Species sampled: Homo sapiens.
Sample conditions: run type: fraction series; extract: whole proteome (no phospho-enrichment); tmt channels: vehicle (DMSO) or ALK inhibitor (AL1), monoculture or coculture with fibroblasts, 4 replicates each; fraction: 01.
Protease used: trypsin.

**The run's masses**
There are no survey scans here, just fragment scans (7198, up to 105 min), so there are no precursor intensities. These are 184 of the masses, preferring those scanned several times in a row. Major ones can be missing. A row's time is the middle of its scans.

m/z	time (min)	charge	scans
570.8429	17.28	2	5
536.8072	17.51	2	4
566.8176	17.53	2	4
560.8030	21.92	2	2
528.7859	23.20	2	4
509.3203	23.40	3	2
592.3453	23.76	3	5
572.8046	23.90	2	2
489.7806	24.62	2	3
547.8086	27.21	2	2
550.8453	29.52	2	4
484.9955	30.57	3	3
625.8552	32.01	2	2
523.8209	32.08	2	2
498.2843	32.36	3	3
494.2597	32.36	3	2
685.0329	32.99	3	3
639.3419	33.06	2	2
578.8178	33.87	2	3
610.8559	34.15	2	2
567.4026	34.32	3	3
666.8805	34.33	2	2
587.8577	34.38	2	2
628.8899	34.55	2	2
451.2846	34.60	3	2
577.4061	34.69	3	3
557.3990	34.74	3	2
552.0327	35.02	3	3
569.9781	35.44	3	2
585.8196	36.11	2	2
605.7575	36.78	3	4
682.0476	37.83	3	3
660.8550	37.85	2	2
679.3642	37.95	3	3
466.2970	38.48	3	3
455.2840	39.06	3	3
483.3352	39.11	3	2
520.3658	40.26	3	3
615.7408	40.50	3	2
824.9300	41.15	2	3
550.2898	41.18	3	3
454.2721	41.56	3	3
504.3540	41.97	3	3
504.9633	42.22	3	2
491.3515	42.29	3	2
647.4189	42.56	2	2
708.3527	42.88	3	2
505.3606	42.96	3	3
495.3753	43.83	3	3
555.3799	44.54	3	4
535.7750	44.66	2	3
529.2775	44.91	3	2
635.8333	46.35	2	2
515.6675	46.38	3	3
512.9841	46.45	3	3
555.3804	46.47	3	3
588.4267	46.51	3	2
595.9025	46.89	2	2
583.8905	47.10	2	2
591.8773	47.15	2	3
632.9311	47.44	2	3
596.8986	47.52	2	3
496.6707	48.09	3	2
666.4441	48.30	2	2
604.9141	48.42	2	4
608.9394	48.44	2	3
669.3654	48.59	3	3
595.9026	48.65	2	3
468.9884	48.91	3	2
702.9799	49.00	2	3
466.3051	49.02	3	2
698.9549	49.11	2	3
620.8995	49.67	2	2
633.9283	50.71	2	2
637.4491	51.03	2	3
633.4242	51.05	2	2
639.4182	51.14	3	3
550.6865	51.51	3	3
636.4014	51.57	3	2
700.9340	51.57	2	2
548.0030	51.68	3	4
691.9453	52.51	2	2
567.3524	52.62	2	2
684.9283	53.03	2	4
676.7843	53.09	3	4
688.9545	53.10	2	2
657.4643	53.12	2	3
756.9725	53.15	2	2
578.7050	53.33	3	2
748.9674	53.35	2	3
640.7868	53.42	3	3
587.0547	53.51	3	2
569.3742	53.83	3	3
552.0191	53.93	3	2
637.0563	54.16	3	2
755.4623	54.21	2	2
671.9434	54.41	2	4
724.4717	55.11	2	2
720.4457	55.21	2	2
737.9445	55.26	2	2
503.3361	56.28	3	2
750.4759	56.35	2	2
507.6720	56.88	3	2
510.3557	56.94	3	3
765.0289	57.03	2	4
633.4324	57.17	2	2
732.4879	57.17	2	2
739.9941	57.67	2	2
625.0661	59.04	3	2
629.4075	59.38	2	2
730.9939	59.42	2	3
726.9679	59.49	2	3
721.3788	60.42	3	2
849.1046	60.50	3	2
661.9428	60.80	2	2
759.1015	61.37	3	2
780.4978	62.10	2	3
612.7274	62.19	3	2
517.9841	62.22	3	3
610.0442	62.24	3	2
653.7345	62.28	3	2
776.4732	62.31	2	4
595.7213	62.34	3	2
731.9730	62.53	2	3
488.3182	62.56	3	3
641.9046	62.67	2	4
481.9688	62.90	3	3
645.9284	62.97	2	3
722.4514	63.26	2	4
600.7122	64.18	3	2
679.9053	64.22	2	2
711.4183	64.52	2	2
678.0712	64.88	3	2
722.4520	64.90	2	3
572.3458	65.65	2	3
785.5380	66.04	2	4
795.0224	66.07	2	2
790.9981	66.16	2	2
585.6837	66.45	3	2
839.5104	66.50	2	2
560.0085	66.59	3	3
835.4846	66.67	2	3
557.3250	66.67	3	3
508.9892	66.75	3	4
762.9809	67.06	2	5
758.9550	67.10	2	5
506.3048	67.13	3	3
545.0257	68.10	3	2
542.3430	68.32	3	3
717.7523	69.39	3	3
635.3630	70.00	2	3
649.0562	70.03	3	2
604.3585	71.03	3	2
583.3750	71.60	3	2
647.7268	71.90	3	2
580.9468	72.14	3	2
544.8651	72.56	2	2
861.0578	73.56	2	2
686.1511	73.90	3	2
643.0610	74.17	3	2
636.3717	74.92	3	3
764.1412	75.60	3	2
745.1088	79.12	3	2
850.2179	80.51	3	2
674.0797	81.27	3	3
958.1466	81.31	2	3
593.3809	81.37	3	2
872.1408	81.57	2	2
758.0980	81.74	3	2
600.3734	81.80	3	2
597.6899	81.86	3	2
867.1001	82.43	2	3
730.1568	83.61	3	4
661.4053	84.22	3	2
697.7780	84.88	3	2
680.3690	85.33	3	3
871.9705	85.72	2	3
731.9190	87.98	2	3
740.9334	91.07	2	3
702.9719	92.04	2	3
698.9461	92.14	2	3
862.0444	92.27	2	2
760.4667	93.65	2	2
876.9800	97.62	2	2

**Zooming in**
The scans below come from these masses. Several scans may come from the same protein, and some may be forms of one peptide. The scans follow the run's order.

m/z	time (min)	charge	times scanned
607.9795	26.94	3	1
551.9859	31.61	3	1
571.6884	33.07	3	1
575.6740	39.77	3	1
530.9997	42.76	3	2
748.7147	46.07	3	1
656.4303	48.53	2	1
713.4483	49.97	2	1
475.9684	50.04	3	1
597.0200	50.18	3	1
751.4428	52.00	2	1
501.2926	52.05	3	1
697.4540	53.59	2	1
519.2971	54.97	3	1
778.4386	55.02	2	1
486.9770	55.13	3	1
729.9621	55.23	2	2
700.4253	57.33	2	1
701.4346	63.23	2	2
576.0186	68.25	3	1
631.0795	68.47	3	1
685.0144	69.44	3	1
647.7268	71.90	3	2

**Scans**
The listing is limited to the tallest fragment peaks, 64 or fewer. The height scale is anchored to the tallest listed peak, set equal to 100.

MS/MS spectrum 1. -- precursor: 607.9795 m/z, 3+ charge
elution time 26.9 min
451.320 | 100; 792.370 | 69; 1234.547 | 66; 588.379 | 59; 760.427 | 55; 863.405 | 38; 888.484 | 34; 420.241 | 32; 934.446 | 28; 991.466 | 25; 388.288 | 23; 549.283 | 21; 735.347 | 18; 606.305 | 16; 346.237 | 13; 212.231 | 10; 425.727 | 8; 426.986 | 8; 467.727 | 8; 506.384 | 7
Fragment assignments:
m/z 451.32: y1
m/z 588.38: y2
m/z 760.43: y4
m/z 888.48: y6
m/z 420.24: b1
m/z 549.28: b2
m/z 606.31: b3
m/z 735.35: b4
m/z 792.37: b5
m/z 863.41: b6
m/z 934.45: b7
m/z 991.47: b8
m/z 1234.55: b11
Candidate: (+304.21)-DEGEGAAGAGDHK(+304.21), probability 0.99

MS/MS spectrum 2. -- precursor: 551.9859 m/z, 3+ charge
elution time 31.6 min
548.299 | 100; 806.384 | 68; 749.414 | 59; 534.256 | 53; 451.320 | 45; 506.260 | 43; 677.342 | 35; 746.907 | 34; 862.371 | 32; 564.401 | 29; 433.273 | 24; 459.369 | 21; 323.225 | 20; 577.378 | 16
Fragment assignments:
m/z 451.32: y1
m/z 564.40: y2
m/z 433.27: b1
m/z 548.30: b2
m/z 677.34: b3
m/z 806.38: b4
Candidate: (+304.21)-QDEEQRLK(+304.21), probability 0.99

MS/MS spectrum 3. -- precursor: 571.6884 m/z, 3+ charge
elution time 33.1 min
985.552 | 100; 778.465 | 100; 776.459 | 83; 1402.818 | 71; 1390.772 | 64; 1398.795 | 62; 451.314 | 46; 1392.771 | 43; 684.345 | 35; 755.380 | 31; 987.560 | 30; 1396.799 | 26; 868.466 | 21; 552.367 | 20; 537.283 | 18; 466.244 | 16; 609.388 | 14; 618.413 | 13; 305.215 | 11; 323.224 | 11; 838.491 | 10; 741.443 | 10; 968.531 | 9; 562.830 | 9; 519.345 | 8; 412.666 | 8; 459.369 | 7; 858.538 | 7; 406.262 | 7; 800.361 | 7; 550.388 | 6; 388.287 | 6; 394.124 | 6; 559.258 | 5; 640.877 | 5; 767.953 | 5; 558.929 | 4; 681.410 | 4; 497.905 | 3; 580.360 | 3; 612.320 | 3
Fragment assignments:
m/z 451.31: y1
m/z 552.37: y2
m/z 609.39: y3
m/z 838.49: y5
m/z 406.26: b1
m/z 519.35: b2
m/z 618.41: b3
m/z 858.54: b5-17
m/z 305.22: cleaved tag
Candidate: (+304.21)-TLVTRTQGTK(+304.21), probability 0.90

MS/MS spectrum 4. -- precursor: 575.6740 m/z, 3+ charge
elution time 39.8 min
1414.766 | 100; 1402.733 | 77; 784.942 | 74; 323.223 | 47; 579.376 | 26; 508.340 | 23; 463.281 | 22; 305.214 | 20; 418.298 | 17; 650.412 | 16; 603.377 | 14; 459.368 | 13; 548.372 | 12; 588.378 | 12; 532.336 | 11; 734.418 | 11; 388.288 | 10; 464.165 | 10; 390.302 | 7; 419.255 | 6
Fragment assignments:
m/z 508.34: y2
m/z 579.38: y3
m/z 650.41: y4
m/z 418.30: b1
m/z 532.34: b2
m/z 603.38: b3
m/z 734.42: b4
m/z 390.30: a1
m/z 305.21: cleaved tag
Candidate: (+304.21)-LNAMANRAAGK(+304.21), probability 0.99

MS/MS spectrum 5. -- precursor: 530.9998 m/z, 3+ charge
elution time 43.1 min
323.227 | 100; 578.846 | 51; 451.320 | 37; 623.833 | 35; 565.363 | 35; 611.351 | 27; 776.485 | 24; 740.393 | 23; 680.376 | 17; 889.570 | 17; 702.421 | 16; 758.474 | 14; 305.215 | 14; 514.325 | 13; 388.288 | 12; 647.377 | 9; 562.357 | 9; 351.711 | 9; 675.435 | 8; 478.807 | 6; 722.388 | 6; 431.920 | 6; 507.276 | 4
Fragment assignments:
m/z 451.32: y1
m/z 565.36: y2
m/z 702.42: y3
m/z 351.71: y3^2+
m/z 562.36: b3
m/z 675.44: b4
m/z 776.49: b5
m/z 889.57: b6
m/z 758.47: b5-18
m/z 305.22: cleaved tag
Candidate: (+304.21)-VASLTLHNK(+304.21), probability 0.99

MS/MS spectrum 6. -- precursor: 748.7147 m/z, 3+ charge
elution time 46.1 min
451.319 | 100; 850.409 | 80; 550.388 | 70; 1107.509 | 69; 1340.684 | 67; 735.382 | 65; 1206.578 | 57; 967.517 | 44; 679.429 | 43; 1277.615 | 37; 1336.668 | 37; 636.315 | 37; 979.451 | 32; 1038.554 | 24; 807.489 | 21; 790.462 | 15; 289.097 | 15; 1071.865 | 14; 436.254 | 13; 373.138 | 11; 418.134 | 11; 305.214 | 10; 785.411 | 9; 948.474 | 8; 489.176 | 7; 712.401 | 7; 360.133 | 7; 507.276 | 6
Fragment assignments:
m/z 451.32: y1
m/z 550.39: y2
m/z 679.43: y3
m/z 807.49: y4
m/z 967.52: y5
m/z 1038.55: y6
m/z 507.28: b2
m/z 636.32: b3
m/z 735.38: b4
m/z 850.41: b5
m/z 979.45: b6
m/z 1107.51: b7
m/z 1206.58: b8
m/z 1277.62: b9
m/z 790.46: y4-17
m/z 289.10: C(+57.02)Q internal
m/z 360.13: AC(+57.02)Q internal
m/z 489.18: AC(+57.02)QE internal
m/z 305.21: cleaved tag
Candidate: (+304.21)-SDEVDEQVAC(+57.02)QEVK(+304.21), probability 0.99

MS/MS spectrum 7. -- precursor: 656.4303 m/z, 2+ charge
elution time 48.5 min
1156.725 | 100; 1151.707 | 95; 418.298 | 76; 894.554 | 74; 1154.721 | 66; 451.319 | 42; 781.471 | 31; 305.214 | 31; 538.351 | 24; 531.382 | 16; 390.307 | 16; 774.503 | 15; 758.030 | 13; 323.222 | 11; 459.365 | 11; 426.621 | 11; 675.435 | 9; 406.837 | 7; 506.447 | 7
Fragment assignments:
m/z 451.32: y1
m/z 538.35: y2
m/z 781.47: y5
m/z 894.55: y6
m/z 418.30: b1
m/z 531.38: b2
m/z 675.44: b4
m/z 774.50: b5
m/z 390.31: a1
m/z 305.21: cleaved tag
Candidate: (+304.21)-IIGSVSK(+304.21), probability 0.99

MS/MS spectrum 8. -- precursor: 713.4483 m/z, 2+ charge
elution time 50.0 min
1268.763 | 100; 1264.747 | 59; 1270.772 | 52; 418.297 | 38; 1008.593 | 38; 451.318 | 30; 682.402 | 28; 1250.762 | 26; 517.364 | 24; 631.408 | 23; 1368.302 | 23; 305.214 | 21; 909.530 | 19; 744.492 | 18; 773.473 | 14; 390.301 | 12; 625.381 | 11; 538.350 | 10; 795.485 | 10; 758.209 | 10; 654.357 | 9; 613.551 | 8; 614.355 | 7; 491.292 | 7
Fragment assignments:
m/z 451.32: y1
m/z 538.35: y2
m/z 625.38: y3
m/z 682.40: y4
m/z 795.49: y5
m/z 909.53: y6
m/z 1008.59: y7
m/z 418.30: b1
m/z 517.36: b2
m/z 631.41: b3
m/z 744.49: b4
m/z 390.30: a1
m/z 305.21: cleaved tag
Candidate: (+304.21)-IVNLGSSK(+304.21), probability 0.99

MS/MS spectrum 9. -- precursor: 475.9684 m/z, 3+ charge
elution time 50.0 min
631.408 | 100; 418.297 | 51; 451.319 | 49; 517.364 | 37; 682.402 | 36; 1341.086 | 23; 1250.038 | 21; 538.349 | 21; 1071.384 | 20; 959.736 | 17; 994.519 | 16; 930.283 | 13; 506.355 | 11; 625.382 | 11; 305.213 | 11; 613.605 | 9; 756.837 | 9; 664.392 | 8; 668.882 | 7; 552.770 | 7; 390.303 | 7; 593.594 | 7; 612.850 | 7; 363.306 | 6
Same neutral mass as scan 8, at another charge and at about the same time. The peaks in common include that scan's b1, b2, b3, y1, y2, y3 and y4.
Fragment assignments:
m/z 451.32: y1
m/z 538.35: y2
m/z 625.38: y3
m/z 682.40: y4
m/z 418.30: b1
m/z 517.36: b2
m/z 631.41: b3
m/z 664.39: y4-18
m/z 390.30: a1
m/z 305.21: cleaved tag
Candidate: (+304.21)-IVNLGSSK(+304.21), probability 0.99

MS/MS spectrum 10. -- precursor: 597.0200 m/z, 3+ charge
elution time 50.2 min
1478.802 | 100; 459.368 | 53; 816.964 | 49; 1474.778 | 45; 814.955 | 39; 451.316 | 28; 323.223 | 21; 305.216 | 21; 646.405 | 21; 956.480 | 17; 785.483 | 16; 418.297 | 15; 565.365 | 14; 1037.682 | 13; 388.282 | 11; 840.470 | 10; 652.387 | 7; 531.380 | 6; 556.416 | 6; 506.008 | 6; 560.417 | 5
Fragment assignments:
m/z 451.32: y1
m/z 565.37: y2
m/z 652.39: y3
m/z 840.47: y5
m/z 418.30: b1
m/z 531.38: b2
m/z 646.41: b3
m/z 785.48: b4-17
Candidate: (+304.21)-LLDRFSTSNK(+304.21), probability 0.98

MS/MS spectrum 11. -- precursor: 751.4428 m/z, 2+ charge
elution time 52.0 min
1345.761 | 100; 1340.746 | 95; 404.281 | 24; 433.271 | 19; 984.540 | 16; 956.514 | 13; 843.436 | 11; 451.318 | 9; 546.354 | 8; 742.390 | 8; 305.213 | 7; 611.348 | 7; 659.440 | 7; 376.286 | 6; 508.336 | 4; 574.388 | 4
Fragment assignments:
m/z 451.32: y1
m/z 611.35: y2
m/z 742.39: y3
m/z 843.44: y4
m/z 956.51: y5
m/z 433.27: b1
m/z 546.35: b2
m/z 659.44: b3
m/z 305.21: cleaved tag
Candidate: (+304.21)-QILTMC(+57.02)K(+304.21), probability 0.99

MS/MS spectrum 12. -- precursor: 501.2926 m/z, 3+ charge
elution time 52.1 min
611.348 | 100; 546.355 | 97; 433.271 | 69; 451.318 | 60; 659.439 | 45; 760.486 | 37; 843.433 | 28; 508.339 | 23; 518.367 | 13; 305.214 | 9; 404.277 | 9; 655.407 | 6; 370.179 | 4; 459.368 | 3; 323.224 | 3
The same neutral mass as scan 11, at another charge and at about the same time. The peaks in common include that scan's b1, b2, b3, y1, y2 and y4.
Fragment assignments:
m/z 451.32: y1
m/z 611.35: y2
m/z 843.43: y4
m/z 433.27: b1
m/z 546.36: b2
m/z 659.44: b3
m/z 760.49: b4
m/z 305.21: cleaved tag
Candidate: (+304.21)-QILTMC(+57.02)K(+304.21), probability 0.90

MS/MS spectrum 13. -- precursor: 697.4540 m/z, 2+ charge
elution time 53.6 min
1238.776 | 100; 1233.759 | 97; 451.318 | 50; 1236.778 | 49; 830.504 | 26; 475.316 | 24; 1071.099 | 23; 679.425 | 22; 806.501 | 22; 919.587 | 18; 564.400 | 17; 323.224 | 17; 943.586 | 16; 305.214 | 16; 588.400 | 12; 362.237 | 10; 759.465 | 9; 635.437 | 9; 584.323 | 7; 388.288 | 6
Fragment assignments:
m/z 451.32: y1
m/z 564.40: y2
m/z 635.44: y3
m/z 806.50: y5
m/z 919.59: y6
m/z 362.24: b1
m/z 475.32: b2
m/z 588.40: b3
m/z 759.47: b5
m/z 830.50: b6
m/z 943.59: b7
m/z 305.21: cleaved tag
Candidate: (+304.21)-GILGNAIK(+304.21), probability 0.99

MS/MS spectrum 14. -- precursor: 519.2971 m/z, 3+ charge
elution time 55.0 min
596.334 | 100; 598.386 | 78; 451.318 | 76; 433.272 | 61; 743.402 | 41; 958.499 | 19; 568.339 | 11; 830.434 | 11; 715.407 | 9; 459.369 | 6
Fragment assignments:
m/z 451.32: y1
m/z 598.39: y2
m/z 433.27: b1
m/z 596.33: b2
m/z 743.40: b3
m/z 830.43: b4
m/z 958.50: b5
m/z 568.34: a2
m/z 715.41: a3
Candidate: (+304.21)-QYFSQFK(+304.21), probability 0.99

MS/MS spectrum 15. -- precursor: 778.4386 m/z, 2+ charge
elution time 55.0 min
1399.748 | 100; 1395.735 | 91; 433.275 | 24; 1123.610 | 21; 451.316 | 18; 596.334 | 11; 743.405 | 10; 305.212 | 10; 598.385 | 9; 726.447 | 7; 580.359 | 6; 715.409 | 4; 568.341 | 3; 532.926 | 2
Same neutral mass as scan 14, at another charge and at about the same time. Recurring here: that scan's b1, b2, b3, y1 and y2.
Fragment assignments:
m/z 451.32: y1
m/z 598.39: y2
m/z 726.45: y3
m/z 1123.61: y6
m/z 433.28: b1
m/z 596.33: b2
m/z 743.41: b3
m/z 568.34: a2
m/z 715.41: a3
m/z 305.21: cleaved tag
Candidate: (+304.21)-QYFSQFK(+304.21), probability 0.99

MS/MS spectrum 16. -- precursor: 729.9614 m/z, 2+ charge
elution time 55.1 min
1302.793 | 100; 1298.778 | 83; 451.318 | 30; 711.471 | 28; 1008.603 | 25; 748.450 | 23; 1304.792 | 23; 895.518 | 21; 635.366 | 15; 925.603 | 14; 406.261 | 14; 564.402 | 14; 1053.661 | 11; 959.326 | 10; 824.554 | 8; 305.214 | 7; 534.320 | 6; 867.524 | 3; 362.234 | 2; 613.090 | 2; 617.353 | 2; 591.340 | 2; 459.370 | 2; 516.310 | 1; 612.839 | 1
Fragment assignments:
m/z 451.32: y1
m/z 564.40: y2
m/z 711.47: y3
m/z 824.55: y4
m/z 925.60: y5
m/z 1053.66: y6
m/z 406.26: b1
m/z 534.32: b2
m/z 635.37: b3
m/z 748.45: b4
m/z 895.52: b5
m/z 1008.60: b6
m/z 516.31: b2-18
m/z 617.35: b3-18
m/z 867.52: a5
m/z 305.21: cleaved tag
Candidate: (+304.21)-TQTIFLK(+304.21), probability 0.99

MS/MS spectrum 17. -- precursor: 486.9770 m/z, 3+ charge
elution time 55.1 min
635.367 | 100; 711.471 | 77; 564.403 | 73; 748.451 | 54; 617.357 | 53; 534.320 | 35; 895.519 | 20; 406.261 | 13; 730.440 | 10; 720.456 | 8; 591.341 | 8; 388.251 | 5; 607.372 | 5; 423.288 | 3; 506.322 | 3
The same neutral mass as scan 16, at another charge and at about the same time. Shared peaks include scan 16's b1, b2, b3, b4, b5, y2 and y3.
Fragment assignments:
m/z 564.40: y2
m/z 711.47: y3
m/z 406.26: b1
m/z 534.32: b2
m/z 635.37: b3
m/z 748.45: b4
m/z 895.52: b5
m/z 617.36: b3-18
m/z 730.44: b4-18
m/z 506.32: a2
m/z 607.37: a3
m/z 720.46: a4
Candidate: (+304.21)-TQTIFLK(+304.21), probability 0.99

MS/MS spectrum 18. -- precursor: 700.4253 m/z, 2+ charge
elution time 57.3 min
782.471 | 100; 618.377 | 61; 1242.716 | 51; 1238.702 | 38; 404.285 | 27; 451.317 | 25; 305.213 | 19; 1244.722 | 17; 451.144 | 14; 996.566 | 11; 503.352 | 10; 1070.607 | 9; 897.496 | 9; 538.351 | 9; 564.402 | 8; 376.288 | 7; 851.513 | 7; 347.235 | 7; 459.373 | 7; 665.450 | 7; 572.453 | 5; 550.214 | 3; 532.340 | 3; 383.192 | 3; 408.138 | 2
Fragment assignments:
m/z 451.32: y1
m/z 538.35: y2
m/z 782.47: y4
m/z 897.50: y5
m/z 996.57: y6
m/z 404.29: b1
m/z 503.35: b2
m/z 618.38: b3
m/z 376.29: a1
m/z 305.21: cleaved tag
Candidate: (+304.21)-VVDPFSK(+304.21), probability 0.98

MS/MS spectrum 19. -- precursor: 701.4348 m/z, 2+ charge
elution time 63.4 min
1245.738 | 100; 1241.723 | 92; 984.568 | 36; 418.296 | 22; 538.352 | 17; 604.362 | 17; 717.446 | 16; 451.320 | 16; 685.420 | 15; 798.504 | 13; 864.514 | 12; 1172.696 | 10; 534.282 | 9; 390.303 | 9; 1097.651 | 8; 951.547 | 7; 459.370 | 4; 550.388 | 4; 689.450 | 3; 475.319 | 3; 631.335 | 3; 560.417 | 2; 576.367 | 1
Fragment assignments:
m/z 451.32: y1
m/z 538.35: y2
m/z 685.42: y3
m/z 798.50: y4
m/z 984.57: y6
m/z 418.30: b1
m/z 475.32: b2
m/z 604.36: b3
m/z 717.45: b4
m/z 864.51: b5
m/z 951.55: b6
m/z 390.30: a1
m/z 576.37: a3
m/z 689.45: a4
Candidate: (+304.21)-IGELFSK(+304.21), probability 0.99

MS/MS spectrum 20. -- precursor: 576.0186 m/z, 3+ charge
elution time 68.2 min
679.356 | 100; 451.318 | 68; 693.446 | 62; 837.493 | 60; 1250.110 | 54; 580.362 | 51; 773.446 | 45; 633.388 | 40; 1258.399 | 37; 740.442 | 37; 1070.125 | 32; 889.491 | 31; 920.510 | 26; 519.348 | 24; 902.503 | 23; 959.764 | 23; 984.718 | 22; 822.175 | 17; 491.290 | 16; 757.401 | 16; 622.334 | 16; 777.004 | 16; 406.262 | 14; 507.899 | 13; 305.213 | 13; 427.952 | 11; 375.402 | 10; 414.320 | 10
Fragment assignments:
m/z 451.32: y1
m/z 580.36: y2
m/z 693.45: y3
m/z 406.26: b1
m/z 519.35: b2
m/z 633.39: b3
m/z 920.51: b5
m/z 902.50: b5-18
m/z 305.21: cleaved tag
Candidate: (+304.21)-TINWTLLEK(+304.21), probability 0.99

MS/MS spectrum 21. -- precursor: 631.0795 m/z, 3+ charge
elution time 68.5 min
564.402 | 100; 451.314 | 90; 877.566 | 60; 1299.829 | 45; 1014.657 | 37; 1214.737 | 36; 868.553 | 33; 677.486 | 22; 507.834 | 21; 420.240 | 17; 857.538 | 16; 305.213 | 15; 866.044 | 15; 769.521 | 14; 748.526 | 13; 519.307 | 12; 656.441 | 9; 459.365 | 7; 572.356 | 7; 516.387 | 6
Fragment assignments:
m/z 451.31: y1
m/z 564.40: y2
m/z 677.49: y3
m/z 748.53: y4
m/z 877.57: y5
m/z 1014.66: b6
m/z 507.83: b6^2+
m/z 572.36: b7^2+
m/z 1214.74: b8
m/z 656.44: b3-17
m/z 769.52: b4-17
m/z 305.21: cleaved tag
Candidate: (+304.21)-VRLLIDEAILK(+304.21), probability 0.99

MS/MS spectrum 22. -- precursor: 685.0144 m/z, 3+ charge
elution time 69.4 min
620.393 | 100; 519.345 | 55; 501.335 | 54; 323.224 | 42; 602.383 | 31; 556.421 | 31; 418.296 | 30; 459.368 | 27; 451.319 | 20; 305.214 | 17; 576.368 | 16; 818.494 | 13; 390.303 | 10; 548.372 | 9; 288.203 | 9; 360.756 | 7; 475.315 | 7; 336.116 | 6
Fragment assignments: none
Candidate: no reliable match

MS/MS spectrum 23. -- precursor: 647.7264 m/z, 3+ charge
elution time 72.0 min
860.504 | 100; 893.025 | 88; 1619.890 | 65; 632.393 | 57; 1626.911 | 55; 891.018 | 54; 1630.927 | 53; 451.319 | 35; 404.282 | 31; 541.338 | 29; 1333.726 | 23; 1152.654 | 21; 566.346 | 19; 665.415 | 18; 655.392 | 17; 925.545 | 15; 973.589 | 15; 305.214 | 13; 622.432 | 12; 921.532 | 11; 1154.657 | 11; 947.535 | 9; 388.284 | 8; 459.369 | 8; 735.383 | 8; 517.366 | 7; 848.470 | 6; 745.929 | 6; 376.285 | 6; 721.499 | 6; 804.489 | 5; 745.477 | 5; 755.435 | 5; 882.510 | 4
Fragment assignments:
m/z 451.32: y1
m/z 566.35: y2
m/z 665.42: y3
m/z 541.34: y6^2+
m/z 655.39: y8^2+
m/z 404.28: b1
m/z 517.37: b2
m/z 632.39: b3
m/z 745.48: b4
m/z 860.50: b5
m/z 973.59: b6
m/z 745.93: b10^2+
m/z 804.49: y4-17
m/z 376.29: a1
m/z 305.21: cleaved tag
Candidate: (+304.21)-VLDLDLFRVDK(+304.21), probability 0.99

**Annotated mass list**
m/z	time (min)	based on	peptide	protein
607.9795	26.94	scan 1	(+304.21)-DEGEGAAGAGDHK(+304.21)	AKAP12
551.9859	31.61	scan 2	(+304.21)-QDEEQRLK(+304.21)	CALR
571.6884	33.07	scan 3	(+304.21)-TLVTRTQGTK(+304.21)	RPS3A
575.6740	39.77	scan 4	(+304.21)-LNAMANRAAGK(+304.21)	MTMR6 (or a close relative)
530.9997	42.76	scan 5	(+304.21)-VASLTLHNK(+304.21)	RAI14
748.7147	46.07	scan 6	(+304.21)-SDEVDEQVAC(+57.02)QEVK(+304.21)	AKAP12
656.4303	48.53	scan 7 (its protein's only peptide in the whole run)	(+304.21)-IIGSVSK(+304.21)	APLP2 (rests on one peptide)
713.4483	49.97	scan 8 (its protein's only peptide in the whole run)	(+304.21)-IVNLGSSK(+304.21)	PHF5A (rests on one peptide)
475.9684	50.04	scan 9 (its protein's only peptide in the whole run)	(+304.21)-IVNLGSSK(+304.21)	PHF5A (rests on one peptide)
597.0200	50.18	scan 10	(+304.21)-LLDRFSTSNK(+304.21)	MTMR6
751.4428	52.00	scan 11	(+304.21)-QILTMC(+57.02)K(+304.21)	RAI14
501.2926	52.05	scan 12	(+304.21)-QILTMC(+57.02)K(+304.21)	RAI14
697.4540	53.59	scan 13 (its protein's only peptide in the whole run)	(+304.21)-GILGNAIK(+304.21)	GPX4 (rests on one peptide)
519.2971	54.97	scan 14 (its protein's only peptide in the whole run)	(+304.21)-QYFSQFK(+304.21)	CYGB (rests on one peptide)
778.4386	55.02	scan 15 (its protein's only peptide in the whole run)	(+304.21)-QYFSQFK(+304.21)	CYGB (rests on one peptide)
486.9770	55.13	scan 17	(+304.21)-TQTIFLK(+304.21)	MYOF
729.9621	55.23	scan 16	(+304.21)-TQTIFLK(+304.21)	MYOF
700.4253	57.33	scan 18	(+304.21)-VVDPFSK(+304.21)	RPS3A
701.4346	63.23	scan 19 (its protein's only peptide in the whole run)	(+304.21)-IGELFSK(+304.21)	PRKDC (rests on one peptide)
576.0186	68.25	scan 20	(+304.21)-TINWTLLEK(+304.21)	PRKCD
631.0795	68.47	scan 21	(+304.21)-VRLLIDEAILK(+304.21)	SARS1
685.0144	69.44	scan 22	unknown	-
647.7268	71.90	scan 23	(+304.21)-VLDLDLFRVDK(+304.21)	SARS1

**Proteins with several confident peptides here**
- Scans 1 and 6: 2 peptides of A-kinase anchor protein 12 (AKAP12, Q02952). These scans cover residues 204-216 and 1512-1525 of its 1782 residues.
- Scans 3 and 18: 2 peptides of Small ribosomal subunit protein eS1 (RPS3A, P61247). These scans cover residues 21-27 and 47-56 of its 264 residues.
- Scans 4 and 10: 2 peptides of Phosphatidylinositol-3,5-bisphosphate 3-phosphatase MTMR6 (MTMR6, Q9Y217). These scans cover residues 14-23 and 243-253 of its 621 residues. 1 of the peptides could also come from a close relative.
- Scans 5, 11 and 12: 2 peptides of Ankycorbin (RAI14, Q9P0K7). These scans cover residues 356-364 and 968-974 of its 980 residues.
- Scans 21 and 23: 2 peptides of Serine--tRNA ligase, cytoplasmic (SARS1, P49591). These scans cover residues 2-12 and 106-116 of its 514 residues.